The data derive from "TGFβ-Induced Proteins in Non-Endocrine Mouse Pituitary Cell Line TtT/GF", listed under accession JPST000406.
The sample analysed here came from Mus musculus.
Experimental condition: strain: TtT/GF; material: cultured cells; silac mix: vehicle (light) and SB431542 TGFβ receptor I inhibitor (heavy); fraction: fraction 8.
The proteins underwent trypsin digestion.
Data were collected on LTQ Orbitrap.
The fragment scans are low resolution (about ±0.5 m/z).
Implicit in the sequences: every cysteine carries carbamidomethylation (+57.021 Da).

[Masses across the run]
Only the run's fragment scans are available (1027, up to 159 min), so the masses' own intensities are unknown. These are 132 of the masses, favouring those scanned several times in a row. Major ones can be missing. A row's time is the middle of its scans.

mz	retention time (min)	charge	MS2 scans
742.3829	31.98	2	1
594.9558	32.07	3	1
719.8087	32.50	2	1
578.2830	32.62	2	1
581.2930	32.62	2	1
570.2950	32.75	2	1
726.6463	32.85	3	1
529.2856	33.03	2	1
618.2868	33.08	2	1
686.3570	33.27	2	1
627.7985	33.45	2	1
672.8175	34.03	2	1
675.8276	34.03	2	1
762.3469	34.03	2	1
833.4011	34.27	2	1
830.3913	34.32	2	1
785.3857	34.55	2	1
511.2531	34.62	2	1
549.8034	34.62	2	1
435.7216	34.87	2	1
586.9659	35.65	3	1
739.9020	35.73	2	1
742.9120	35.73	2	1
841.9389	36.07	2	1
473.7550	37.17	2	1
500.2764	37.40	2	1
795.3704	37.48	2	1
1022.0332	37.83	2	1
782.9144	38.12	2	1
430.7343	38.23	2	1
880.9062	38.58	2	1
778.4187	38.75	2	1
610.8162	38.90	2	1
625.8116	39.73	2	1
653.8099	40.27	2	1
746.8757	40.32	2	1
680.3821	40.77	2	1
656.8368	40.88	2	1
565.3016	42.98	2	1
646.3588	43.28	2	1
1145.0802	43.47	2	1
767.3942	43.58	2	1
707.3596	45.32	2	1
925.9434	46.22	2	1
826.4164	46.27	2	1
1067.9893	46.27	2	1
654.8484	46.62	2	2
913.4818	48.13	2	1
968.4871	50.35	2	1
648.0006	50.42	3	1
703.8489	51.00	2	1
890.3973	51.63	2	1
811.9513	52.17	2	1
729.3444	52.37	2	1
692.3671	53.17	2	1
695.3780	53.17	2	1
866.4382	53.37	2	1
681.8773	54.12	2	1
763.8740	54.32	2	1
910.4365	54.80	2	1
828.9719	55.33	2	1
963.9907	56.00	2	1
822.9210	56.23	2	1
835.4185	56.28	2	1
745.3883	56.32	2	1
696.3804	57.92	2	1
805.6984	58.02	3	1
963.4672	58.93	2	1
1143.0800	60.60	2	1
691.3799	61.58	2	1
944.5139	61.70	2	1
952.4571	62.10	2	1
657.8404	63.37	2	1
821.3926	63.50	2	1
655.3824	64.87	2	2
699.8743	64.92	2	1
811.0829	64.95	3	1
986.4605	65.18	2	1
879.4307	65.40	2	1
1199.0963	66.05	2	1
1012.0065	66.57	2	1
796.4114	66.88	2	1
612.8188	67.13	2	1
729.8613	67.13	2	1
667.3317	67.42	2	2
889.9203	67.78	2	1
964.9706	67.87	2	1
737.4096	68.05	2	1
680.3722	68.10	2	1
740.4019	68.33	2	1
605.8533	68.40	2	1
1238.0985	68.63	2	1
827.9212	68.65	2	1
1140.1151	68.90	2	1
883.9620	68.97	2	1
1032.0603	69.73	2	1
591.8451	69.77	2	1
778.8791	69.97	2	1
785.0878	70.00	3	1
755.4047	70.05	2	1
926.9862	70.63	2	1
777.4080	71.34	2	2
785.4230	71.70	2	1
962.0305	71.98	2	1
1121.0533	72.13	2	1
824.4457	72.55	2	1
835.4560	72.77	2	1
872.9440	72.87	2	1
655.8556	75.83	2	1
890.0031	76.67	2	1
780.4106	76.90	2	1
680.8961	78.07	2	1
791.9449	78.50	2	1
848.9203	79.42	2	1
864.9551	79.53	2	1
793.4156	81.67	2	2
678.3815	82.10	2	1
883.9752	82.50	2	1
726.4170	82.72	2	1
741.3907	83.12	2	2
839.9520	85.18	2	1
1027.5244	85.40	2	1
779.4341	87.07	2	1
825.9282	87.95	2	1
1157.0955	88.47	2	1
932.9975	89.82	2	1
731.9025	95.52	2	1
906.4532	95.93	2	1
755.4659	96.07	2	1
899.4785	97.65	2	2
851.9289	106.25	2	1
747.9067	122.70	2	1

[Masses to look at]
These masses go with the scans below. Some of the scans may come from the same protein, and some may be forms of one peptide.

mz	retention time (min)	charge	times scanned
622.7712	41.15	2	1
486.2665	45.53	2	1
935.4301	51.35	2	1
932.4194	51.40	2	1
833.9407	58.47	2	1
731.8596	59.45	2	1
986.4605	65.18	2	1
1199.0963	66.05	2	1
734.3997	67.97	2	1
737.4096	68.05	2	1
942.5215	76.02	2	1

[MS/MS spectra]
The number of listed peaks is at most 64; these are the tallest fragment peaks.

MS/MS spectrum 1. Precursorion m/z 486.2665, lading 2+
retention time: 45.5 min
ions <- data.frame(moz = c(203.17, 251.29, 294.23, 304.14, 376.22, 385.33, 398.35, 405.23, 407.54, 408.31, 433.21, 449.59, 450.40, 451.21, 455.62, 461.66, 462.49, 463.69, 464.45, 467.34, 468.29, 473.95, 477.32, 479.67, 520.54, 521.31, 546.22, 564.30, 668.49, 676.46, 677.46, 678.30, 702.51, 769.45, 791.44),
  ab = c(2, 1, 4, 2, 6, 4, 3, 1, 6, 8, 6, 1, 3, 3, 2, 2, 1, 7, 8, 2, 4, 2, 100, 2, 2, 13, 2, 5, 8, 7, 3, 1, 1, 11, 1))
Peak annotations: 294.23 = y2 +LR[Label:13C(6)], 408.31 = y3 +N, 521.31 = y4 +I, 668.49 = y5 +F, 769.45 = y6 +T, 385.33 = y6^2, 304.14 = b3 +SDT, 451.21 = b4 +F, 564.30 = b5 +I, 791.44 = b7 +NL, 376.22 = y6-H2O^2, 433.21 = b4-H2O, 477.32 = precursor-H2O^2
Candidates, best first:
1. SDTFINLR[Label:13C(6)] - firm

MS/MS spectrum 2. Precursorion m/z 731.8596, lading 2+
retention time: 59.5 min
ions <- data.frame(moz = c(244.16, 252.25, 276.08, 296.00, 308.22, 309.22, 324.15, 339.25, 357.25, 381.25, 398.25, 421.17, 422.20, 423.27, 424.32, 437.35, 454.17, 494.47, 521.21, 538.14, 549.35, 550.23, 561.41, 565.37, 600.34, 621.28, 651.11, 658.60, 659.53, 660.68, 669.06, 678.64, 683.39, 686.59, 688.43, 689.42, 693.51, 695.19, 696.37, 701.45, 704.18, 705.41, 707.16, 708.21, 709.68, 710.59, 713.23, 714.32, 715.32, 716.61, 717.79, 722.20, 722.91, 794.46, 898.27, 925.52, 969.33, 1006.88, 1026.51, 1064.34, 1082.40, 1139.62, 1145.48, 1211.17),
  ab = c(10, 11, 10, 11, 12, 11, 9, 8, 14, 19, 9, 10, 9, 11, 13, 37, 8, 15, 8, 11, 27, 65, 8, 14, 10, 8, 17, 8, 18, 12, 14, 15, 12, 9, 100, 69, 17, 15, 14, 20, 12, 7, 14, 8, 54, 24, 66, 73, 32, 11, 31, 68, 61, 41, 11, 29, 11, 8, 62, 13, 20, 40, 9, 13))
Peak annotations: 252.25 = y2 +AR[Label:13C(6)], 381.25 = y3 +E, 494.47 = y4 +L, 565.37 = y5 +A, 693.51 = y6 +Q, 794.46 = y7 +T, 925.52 = y8 +M, 1026.51 = y9 +T, 1139.62 = y10 +L, 324.15 = b2 +CY, 437.35 = b3 +L, 538.14 = b4 +T, 669.06 = b5 +M, 898.27 = b7 +TQ, 969.33 = b8 +A, 1082.40 = b9 +L, 454.17 = y8-H2O^2, 561.41 = y10-H2O^2, 521.21 = b4-NH3, 296.00 = a2, 722.91 = precursor-H2O^2
Candidates, best first:
1. CYLTMTQALEAR[Label:13C(6)] - firm

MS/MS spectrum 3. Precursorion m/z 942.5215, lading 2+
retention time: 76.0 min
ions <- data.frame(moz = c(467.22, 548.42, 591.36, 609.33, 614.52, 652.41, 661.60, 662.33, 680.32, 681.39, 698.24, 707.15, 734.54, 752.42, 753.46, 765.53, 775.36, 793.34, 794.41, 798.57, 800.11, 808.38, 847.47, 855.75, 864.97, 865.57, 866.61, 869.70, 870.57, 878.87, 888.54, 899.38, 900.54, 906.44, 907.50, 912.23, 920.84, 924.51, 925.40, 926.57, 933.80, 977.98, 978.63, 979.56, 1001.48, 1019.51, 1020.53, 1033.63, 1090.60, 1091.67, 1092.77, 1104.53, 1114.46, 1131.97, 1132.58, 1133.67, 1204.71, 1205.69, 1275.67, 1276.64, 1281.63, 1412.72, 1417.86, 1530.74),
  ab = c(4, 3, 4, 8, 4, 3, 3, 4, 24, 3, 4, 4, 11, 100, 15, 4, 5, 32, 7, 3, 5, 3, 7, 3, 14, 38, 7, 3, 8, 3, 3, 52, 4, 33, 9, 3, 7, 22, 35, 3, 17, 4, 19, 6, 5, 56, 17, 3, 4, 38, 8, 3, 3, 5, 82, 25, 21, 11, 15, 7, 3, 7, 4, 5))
Peak annotations: 467.22 = y5, 752.42 = y8 +PGM, 865.57 = y9 +L, 978.63 = y10 +L, 1091.67 = y11 +L, 1204.71 = y12 +I, 1275.67 = y13 +A, 800.11 = y16^2 +GEH, 864.97 = y17^2 +E, 609.33 = b6, 680.32 = b7 +A, 793.34 = b8 +I, 906.44 = b9 +L, 1019.51 = b10 +L, 1132.58 = b11 +L, 1417.86 = b14 +PGM, 1530.74 = b15 +L, 847.47 = y9-H2O, 591.36 = b6-H2O, 662.33 = b7-H2O, 775.36 = b8-H2O, 888.54 = b9-H2O, 1001.48 = b10-H2O, 652.41 = a7, 933.80 = precursor-H2O^2, 681.39 = b7 13C, 753.46 = y8 13C, 794.41 = b8 13C, 866.61 = y9 13C, 907.50 = b9 13C, 979.56 = y10 13C, 1020.53 = b10 13C, 1092.77 = y11 13C, 1133.67 = b11 13C, 1205.69 = y12 13C, 1276.64 = y13 13C
Candidates, best first:
1. VGEGEHAILLLPGMLGSGK[Label:13C(6)] - firm

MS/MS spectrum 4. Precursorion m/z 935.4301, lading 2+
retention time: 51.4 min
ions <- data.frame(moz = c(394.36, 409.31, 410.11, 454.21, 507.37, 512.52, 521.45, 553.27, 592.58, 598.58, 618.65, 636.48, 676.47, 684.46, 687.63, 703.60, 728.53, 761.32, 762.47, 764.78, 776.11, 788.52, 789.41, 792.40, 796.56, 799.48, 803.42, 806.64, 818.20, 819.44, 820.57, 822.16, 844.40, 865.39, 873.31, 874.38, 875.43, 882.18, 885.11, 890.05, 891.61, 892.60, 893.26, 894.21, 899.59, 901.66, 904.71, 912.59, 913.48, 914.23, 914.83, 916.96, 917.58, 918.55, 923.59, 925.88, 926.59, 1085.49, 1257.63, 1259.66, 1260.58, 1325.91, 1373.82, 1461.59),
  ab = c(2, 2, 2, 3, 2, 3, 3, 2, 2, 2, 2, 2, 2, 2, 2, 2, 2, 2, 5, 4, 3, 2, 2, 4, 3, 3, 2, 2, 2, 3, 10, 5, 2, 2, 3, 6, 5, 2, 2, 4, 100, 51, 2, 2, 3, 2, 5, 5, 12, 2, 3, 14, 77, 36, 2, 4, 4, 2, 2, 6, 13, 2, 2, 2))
Peak annotations: 394.36 = y3 +VNR[Label:13C(6)], 507.37 = y4 +I, 636.48 = y5 +E, 799.48 = y6 +Y, 913.48 = y7 +N, 1260.58 = y10 +PSY, 926.59 = precursor-H2O^2
Candidates, best first:
1. NYMSNPSYNYEIVNR[Label:13C(6)] - good

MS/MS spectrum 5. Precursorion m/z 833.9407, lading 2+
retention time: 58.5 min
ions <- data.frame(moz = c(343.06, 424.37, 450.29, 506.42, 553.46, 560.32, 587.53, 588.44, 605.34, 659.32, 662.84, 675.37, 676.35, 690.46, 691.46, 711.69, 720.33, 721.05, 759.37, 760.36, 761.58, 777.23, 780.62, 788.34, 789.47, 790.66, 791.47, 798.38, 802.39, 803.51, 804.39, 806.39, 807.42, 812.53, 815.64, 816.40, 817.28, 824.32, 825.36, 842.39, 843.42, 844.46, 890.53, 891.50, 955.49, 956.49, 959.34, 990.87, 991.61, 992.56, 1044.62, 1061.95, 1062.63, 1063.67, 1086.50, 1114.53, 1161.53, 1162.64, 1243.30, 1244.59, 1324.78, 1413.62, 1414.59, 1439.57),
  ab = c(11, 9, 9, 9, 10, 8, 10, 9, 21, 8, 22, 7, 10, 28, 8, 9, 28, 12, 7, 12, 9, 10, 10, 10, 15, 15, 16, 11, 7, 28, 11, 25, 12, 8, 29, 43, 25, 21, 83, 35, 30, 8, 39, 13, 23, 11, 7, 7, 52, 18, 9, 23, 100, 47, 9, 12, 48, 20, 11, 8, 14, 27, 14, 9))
Peak annotations: 424.37 = y4, 553.46 = y5 +E, 690.46 = y6 +H, 803.51 = y7 +I, 890.53 = y8 +S, 991.61 = y9 +T, 1062.63 = y10 +A, 1161.53 = y11 +V, 1324.78 = y12 +Y, 662.84 = y12^2, 720.33 = y13^2 +D, 343.06 = b3 +NLD, 605.34 = b5 +YV, 676.35 = b6 +A, 1114.53 = b10, 1413.62 = b13 +EAV, 1044.62 = y10-H2O, 659.32 = b6-NH3, 759.37 = b7-H2O, 760.36 = b7-NH3, 777.23 = y14^2 or b7, 825.36 = precursor-H2O^2, 691.46 = y6 13C, 804.39 = y7 13C, 891.50 = y8 13C, 992.56 = y9 13C, 1063.67 = y10 13C, 1162.64 = y11 13C, 1414.59 = b13 13C
Candidates, best first:
1. NLDYVATSIHEAVTK[Label:13C(6)] - firm

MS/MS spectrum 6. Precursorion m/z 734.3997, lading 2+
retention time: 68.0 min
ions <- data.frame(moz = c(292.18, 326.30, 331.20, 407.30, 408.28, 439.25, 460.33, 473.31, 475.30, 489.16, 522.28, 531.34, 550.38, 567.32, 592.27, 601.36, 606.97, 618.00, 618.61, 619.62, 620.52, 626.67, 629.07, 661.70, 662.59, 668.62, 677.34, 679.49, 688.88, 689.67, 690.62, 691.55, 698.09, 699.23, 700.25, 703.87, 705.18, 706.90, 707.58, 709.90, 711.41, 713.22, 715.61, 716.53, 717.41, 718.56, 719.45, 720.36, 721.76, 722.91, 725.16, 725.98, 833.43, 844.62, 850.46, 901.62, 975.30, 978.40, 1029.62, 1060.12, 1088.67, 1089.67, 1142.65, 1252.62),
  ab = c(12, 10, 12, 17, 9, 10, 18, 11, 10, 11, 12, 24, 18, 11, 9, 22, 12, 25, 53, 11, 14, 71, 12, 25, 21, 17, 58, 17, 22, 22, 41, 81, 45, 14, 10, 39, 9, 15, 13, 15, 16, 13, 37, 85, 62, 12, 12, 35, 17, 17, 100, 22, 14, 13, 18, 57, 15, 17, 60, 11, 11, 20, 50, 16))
Peak annotations: 331.20 = y3 +GVR, 460.33 = y4 +E, 531.34 = y5 +A, 618.61 = y6 +S, 844.62 = y8 +LL, 901.62 = y9 +G, 1029.62 = y10 +Q, 1142.65 = y11 +L, 629.07 = y12^2 +N, 677.34 = y13^2 +P, 326.30 = b3 +NPN, 439.25 = b4 +L, 567.32 = b5 +Q, 850.46 = b8 +GLL, 601.36 = y6-NH3, 550.38 = b5-NH3, 833.43 = b8-NH3, 725.16 = precursor-H2O^2, 619.62 = y6 13C
Candidates, best first:
1. NPNLQGLLSAEGVR - firm

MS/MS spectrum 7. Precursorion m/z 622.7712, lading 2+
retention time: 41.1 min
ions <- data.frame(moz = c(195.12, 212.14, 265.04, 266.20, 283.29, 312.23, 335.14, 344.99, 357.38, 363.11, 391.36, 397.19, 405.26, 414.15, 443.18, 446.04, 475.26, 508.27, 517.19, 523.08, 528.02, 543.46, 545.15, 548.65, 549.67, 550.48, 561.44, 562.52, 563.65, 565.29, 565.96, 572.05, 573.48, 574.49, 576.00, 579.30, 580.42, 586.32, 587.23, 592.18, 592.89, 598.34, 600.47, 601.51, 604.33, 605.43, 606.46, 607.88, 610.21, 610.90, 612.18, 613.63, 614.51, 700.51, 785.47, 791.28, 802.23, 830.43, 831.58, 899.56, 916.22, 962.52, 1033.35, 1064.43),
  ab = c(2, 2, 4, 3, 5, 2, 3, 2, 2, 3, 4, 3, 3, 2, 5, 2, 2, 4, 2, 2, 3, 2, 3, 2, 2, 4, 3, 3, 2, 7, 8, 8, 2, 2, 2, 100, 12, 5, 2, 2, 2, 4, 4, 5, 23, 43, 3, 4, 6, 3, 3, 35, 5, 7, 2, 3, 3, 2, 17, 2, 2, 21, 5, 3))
Peak annotations: 312.23 = y2 +MR[Label:13C(6)], 443.18 = y3 +M, 700.51 = y5 +QE, 831.58 = y6 +M, 962.52 = y7 +M, 565.96 = y9^2 +PA, 212.14 = b2 +NP, 283.29 = b3 +A, 414.15 = b4 +M, 1064.43 = b9, 195.12 = b2-NH3, 397.19 = b4-NH3, 613.63 = precursor-H2O^2
Candidates, best first:
1. NPAMMQEMMR[Label:13C(6)] - firm

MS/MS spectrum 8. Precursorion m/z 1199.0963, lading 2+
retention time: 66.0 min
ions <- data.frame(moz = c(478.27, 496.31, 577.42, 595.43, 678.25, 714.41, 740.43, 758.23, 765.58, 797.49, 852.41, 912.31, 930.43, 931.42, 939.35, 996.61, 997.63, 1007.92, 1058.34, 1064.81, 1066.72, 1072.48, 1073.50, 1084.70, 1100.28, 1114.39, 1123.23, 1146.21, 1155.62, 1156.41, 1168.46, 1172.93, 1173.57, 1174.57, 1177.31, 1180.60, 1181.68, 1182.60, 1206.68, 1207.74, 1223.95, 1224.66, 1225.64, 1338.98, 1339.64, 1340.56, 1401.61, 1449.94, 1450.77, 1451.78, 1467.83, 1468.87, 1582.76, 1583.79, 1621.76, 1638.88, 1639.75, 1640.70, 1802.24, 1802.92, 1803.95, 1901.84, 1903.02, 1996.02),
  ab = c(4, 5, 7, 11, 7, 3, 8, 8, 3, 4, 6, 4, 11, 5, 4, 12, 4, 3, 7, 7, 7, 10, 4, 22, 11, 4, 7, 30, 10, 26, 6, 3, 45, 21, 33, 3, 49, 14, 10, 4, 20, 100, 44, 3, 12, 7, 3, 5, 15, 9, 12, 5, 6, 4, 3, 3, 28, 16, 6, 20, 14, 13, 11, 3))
Peak annotations: 765.58 = y6, 852.41 = y7 +S, 996.61 = y9 +GS, 1224.66 = y11 +PM, 1339.64 = y12 +D, 1467.83 = y13 +Q, 1582.76 = y14 +D, 1639.75 = y15 +G, 1802.92 = y16 +Y, 1901.84 = y17 +V, 1007.92 = y18^2 +I, 1064.81 = y19^2 +L, 1100.28 = y20^2 +A, 496.31 = b5, 595.43 = b6 +V, 930.43 = b9 +YGD, 1173.57 = b11 +QD, 1401.61 = b13 +PM, 1123.23 = b21^2, 1206.68 = y11-H2O, 1450.77 = y13-NH3, 1621.76 = y15-H2O, 478.27 = b5-H2O, 577.42 = b6-H2O, 740.43 = b7-H2O, 797.49 = b8-H2O, 1155.62 = b11-H2O, 931.42 = b9 13C, 997.63 = y9 13C, 1174.57 = b11 13C, 1207.74 = y11-H2O 13C, 1225.64 = y11 13C, 1340.56 = y12 13C, 1451.78 = y13-NH3 13C, 1468.87 = y13 13C, 1583.79 = y14 13C, 1640.70 = y15 13C, 1803.95 = y16 13C, 1903.02 = y17 13C
Candidates, best first:
1. TPALIVYGDQDPMGSSSFQHLK[Label:13C(6)] - firm

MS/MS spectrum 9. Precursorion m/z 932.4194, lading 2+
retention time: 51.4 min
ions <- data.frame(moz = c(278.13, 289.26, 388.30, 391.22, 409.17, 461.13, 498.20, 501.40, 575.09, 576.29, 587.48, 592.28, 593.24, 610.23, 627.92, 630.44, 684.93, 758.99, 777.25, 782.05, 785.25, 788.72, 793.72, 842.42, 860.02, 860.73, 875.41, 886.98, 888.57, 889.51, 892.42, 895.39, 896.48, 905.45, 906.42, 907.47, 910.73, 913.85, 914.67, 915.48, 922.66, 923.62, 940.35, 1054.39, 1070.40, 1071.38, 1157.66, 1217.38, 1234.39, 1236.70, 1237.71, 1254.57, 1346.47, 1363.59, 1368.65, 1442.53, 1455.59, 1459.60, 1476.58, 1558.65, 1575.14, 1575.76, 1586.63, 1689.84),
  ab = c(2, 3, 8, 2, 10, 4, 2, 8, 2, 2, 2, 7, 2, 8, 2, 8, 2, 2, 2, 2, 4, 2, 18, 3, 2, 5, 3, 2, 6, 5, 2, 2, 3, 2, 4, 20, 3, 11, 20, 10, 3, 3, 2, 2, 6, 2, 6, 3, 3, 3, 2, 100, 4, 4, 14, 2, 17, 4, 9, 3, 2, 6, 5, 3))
Compared with scan 4, this peptide measures about 6.02 Da lighter. Moved by the same mass: scan 4's y3 to 388.30, y4 to 501.40, y5 to 630.44, y7 to 907.47, y10 to 1254.57.
Peak annotations: 289.26 = y2 +NR, 388.30 = y3 +V, 501.40 = y4 +I, 630.44 = y5 +E, 907.47 = y7 +NY, 1070.40 = y8 +Y, 1157.66 = y9 +S, 1254.57 = y10 +P, 627.92 = y10^2, 1368.65 = y11 +N, 1455.59 = y12 +S, 1586.63 = y13 +M, 875.41 = y14^2 +Y, 278.13 = b2 +NY, 409.17 = b3 +M, 610.23 = b5 +SN, 1234.39 = b10, 1363.59 = b11 +E, 1476.58 = b12 +I, 1575.76 = b13 +V, 1689.84 = b14 +N, 1236.70 = y10-H2O, 391.22 = b3-H2O, 592.28 = b5-H2O, 777.25 = b7-NH3, 940.35 = b8-NH3, 1054.39 = b9-NH3, 1217.38 = b10-NH3, 1346.47 = b11-NH3, 1459.60 = b12-NH3, 1558.65 = b13-NH3, 793.72 = y6 or y13^2
Candidates, best first:
1. NYMSNPSYNYEIVNR - firm

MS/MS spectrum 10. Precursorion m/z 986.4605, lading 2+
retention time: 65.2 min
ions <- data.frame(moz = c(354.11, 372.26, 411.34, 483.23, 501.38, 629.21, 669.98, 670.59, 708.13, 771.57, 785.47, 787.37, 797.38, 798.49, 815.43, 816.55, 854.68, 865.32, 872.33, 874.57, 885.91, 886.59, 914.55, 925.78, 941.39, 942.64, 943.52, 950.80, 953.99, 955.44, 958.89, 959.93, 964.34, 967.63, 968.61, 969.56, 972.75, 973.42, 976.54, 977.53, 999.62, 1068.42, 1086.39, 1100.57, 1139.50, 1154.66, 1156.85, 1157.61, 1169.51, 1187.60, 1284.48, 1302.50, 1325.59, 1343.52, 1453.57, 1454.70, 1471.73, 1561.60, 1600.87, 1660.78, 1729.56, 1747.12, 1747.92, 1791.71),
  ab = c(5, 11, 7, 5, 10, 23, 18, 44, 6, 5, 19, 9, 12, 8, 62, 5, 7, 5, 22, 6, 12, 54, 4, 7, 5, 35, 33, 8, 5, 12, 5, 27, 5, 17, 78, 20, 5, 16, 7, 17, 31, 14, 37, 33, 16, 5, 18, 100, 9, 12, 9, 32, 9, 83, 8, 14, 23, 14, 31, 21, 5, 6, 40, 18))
Peak annotations: 411.34 = y3 +VMR[Label:13C(6)], 670.59 = y5 +CV, 785.47 = y6 +D, 886.59 = y7 +T, 999.62 = y8 +L, 1100.57 = y9 +T, 1157.61 = y10 +G, 1343.52 = y11 +W, 1471.73 = y12 +Q, 1600.87 = y13 +E, 1747.92 = y14 +F, 874.57 = y14^2, 372.26 = b3 +SHF, 501.38 = b4 +E, 629.21 = b5 +Q, 815.43 = b6 +W, 872.33 = b7 +G, 973.42 = b8 +T, 1086.39 = b9 +L, 1187.60 = b10 +T, 1302.50 = b11 +D, 1561.60 = b13 +CV, 1660.78 = b14 +V, 1791.71 = b15 +M, 1139.50 = y10-H2O, 1325.59 = y11-H2O, 1454.70 = y12-NH3, 354.11 = b3-H2O, 483.23 = b4-H2O, 797.38 = b6-H2O, 955.44 = b8-H2O, 1068.42 = b9-H2O, 1169.51 = b10-H2O, 1284.48 = b11-H2O, 787.37 = a6, 977.53 = precursor-H2O^2, 816.55 = b6 13C
Candidates, best first:
1. SHFEQWGTLTDCVVMR[Label:13C(6)] - firm

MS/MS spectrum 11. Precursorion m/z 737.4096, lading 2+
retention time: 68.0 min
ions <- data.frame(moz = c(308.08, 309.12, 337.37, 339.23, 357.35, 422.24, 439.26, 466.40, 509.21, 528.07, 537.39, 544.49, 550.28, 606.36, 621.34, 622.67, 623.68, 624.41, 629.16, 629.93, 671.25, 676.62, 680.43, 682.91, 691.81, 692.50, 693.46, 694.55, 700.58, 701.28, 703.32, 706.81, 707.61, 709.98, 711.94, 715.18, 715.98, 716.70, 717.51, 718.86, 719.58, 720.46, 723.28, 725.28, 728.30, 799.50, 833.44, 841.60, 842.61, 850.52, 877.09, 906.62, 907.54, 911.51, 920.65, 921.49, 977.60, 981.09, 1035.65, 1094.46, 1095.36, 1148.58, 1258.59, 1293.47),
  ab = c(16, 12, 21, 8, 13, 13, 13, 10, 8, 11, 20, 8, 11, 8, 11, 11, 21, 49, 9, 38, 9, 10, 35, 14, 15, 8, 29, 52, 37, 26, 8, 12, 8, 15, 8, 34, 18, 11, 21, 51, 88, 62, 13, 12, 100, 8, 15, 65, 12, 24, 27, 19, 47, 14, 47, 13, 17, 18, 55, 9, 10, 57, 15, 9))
Relative to scan 6, this peptide measures about 6.02 Da heavier. The peaks in common include that scan's b4. Shifted by that mass: scan 6's y3 to 337.37, y4 to 466.40, y5 to 537.39, y9 to 907.54, y10 to 1035.65.
Peak annotations: 337.37 = y3 +GVR[Label:13C(6)], 466.40 = y4 +E, 537.39 = y5 +A, 907.54 = y9, 1035.65 = y10 +Q, 1148.58 = y11 +L, 680.43 = y13^2 +PN, 439.26 = b4, 422.24 = b4-NH3, 550.28 = b5-NH3, 624.41 = y6 or b6, 833.44 = b8-NH3 or y8-NH3, 850.52 = y8 or b8, 728.30 = precursor-H2O^2
Candidates, best first:
1. NPNLQGLLSAEGVR[Label:13C(6)] - firm

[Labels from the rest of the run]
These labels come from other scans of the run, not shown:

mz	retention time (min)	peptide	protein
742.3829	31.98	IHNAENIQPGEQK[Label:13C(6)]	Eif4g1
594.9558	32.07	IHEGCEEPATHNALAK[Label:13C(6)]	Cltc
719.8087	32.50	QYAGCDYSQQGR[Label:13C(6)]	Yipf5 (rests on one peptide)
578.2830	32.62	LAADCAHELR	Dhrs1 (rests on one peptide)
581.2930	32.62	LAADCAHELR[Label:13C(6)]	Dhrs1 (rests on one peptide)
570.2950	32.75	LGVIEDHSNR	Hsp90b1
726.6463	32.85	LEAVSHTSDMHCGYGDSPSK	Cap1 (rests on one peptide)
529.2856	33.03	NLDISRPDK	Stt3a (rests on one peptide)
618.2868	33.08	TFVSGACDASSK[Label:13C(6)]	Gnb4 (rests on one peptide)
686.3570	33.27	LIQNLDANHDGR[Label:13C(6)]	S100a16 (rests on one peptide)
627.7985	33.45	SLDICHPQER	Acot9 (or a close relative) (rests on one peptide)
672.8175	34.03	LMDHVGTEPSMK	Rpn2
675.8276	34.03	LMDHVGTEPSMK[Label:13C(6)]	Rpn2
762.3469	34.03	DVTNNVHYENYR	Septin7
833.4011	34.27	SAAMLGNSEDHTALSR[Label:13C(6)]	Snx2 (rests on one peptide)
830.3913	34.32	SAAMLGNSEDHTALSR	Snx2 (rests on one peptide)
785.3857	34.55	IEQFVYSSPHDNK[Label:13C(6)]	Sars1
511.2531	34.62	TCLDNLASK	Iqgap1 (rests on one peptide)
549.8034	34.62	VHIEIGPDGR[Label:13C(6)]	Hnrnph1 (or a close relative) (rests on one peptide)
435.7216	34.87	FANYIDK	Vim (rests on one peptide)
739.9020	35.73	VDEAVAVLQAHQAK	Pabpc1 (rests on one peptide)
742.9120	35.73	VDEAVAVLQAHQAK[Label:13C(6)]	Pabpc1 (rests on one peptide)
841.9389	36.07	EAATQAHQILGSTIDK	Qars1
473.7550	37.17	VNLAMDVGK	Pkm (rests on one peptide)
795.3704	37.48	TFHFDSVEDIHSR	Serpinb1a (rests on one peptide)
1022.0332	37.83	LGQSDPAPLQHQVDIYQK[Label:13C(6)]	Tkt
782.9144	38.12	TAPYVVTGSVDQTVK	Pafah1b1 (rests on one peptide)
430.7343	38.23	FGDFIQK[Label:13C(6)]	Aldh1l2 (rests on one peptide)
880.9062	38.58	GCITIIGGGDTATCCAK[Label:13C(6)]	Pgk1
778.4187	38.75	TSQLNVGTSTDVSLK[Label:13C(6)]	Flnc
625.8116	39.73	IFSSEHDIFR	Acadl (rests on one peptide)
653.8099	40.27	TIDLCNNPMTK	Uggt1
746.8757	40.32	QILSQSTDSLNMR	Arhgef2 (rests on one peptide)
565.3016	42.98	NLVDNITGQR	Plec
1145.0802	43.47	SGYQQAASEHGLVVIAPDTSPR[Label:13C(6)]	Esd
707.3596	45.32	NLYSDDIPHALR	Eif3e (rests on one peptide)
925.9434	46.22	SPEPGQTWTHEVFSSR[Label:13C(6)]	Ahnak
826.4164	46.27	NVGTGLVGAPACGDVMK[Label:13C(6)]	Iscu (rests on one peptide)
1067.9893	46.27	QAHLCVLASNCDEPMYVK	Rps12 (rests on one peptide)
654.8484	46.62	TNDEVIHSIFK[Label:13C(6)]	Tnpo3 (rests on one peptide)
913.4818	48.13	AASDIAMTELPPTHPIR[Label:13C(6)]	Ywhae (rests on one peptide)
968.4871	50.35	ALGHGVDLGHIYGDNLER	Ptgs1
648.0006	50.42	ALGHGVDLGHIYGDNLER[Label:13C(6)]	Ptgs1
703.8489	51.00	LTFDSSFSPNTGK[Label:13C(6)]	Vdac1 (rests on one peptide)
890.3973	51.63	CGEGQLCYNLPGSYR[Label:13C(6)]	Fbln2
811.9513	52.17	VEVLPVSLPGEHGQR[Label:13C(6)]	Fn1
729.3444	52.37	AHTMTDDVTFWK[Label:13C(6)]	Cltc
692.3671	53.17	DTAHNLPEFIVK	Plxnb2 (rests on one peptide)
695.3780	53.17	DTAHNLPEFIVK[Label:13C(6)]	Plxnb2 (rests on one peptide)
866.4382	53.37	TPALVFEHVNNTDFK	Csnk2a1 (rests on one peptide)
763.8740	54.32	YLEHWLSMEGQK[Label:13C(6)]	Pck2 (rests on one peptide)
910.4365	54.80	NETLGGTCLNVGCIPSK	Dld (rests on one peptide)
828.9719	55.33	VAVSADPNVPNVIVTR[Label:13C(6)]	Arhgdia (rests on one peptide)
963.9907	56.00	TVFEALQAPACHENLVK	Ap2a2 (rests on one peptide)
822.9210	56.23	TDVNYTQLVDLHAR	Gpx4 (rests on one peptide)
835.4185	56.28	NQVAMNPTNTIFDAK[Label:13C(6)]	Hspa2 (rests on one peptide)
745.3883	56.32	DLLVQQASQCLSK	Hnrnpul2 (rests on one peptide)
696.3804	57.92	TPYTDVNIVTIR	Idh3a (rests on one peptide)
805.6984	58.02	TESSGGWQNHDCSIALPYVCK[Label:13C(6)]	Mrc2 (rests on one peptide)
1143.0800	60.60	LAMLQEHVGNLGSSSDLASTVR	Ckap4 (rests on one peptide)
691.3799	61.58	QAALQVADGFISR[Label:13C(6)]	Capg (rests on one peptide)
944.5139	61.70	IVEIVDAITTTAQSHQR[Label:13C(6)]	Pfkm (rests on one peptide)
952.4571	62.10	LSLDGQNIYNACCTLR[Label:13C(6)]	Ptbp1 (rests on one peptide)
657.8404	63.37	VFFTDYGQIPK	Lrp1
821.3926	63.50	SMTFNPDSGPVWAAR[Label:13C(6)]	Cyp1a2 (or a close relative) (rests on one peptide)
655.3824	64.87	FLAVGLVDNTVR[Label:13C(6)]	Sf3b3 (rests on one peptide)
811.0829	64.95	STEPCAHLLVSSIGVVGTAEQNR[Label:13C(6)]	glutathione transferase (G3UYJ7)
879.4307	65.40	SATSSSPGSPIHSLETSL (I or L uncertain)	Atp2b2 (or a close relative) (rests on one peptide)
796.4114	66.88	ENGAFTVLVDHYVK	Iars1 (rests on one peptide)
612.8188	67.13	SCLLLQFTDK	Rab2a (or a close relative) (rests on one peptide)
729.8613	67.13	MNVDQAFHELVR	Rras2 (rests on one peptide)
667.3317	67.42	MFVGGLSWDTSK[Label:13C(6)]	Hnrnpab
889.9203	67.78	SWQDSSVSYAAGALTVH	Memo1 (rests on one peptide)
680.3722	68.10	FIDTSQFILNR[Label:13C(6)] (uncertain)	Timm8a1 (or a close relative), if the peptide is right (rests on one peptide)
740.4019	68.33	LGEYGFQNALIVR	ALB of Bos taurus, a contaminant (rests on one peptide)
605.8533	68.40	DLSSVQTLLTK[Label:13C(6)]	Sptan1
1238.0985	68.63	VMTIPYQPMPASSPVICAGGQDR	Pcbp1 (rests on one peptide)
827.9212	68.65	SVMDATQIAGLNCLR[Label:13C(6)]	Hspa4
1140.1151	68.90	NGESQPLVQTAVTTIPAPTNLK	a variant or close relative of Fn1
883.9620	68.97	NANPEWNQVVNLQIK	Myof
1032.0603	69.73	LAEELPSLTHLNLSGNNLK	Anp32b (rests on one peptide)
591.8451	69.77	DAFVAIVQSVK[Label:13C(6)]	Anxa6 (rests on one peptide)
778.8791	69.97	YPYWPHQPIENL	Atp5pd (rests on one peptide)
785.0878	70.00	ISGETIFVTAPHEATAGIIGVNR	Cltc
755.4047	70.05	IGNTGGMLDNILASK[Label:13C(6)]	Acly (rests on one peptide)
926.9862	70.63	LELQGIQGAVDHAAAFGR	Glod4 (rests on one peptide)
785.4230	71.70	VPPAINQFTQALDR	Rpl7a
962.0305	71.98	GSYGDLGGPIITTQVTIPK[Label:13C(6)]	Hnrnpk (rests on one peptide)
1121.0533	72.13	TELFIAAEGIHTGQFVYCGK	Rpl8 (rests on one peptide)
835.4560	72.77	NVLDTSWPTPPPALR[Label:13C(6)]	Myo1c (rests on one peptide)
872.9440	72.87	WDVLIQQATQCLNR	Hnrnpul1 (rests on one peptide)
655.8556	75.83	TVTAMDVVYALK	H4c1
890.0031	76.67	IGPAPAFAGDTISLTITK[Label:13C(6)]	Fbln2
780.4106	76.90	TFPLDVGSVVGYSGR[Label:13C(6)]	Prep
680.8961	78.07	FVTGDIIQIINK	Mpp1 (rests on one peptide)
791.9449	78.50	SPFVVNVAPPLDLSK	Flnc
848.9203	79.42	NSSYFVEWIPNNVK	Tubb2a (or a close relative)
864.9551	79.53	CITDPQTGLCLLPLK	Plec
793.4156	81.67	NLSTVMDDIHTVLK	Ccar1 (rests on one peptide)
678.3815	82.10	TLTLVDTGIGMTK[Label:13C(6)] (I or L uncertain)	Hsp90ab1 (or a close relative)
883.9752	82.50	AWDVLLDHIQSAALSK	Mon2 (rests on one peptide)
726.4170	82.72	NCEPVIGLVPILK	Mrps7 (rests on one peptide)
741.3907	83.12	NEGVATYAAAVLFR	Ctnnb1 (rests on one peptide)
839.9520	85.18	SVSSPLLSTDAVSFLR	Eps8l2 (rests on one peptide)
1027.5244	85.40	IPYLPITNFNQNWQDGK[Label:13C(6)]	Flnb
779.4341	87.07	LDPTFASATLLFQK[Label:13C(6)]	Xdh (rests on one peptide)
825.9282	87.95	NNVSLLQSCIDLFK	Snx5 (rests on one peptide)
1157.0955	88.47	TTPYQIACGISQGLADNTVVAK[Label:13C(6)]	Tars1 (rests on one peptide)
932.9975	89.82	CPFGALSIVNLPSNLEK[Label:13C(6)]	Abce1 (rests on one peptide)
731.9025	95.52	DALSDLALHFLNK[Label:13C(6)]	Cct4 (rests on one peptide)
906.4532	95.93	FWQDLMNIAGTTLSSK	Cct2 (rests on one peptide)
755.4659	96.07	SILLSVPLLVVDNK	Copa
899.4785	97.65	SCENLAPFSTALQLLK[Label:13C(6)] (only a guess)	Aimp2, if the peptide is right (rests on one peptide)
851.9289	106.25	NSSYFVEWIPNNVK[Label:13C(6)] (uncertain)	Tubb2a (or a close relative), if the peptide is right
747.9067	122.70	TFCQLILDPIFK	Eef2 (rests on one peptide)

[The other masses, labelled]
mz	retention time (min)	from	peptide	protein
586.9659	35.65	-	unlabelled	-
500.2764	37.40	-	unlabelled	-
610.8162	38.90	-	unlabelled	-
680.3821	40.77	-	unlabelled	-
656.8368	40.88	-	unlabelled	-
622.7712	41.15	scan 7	NPAMMQEMMR[Label:13C(6)]	Ubqln2 (or a close relative)
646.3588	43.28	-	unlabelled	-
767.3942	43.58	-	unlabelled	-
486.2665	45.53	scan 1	SDTFINLR[Label:13C(6)]	Capn2
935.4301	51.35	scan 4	NYMSNPSYNYEIVNR[Label:13C(6)]	Dync1h1
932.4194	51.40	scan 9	NYMSNPSYNYEIVNR	Dync1h1
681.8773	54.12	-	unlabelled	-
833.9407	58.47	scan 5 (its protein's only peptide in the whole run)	NLDYVATSIHEAVTK[Label:13C(6)]	Got1 (rests on one peptide)
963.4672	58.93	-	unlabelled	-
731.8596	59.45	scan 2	CYLTMTQALEAR[Label:13C(6)]	Dync1h1
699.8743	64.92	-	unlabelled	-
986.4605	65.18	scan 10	SHFEQWGTLTDCVVMR[Label:13C(6)]	Hnrnpa1
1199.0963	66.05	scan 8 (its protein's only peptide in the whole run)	TPALIVYGDQDPMGSSSFQHLK[Label:13C(6)]	Abhd14b (rests on one peptide)
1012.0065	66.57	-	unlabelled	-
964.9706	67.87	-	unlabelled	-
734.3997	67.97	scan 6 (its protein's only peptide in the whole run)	NPNLQGLLSAEGVR	Msto1 (rests on one peptide)
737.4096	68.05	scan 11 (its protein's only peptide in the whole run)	NPNLQGLLSAEGVR[Label:13C(6)]	Msto1 (rests on one peptide)
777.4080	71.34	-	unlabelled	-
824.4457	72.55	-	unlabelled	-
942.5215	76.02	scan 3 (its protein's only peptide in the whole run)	VGEGEHAILLLPGMLGSGK[Label:13C(6)]	Bphl (rests on one peptide)

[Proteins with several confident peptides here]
- Scans 2, 4 and 9: 2 peptides of Cytoplasmic dynein 1 heavy chain 1 (Dync1h1, Q9JHU4). These scans cover residues 1886-1897 and 3368-3382 of its 4644 residues.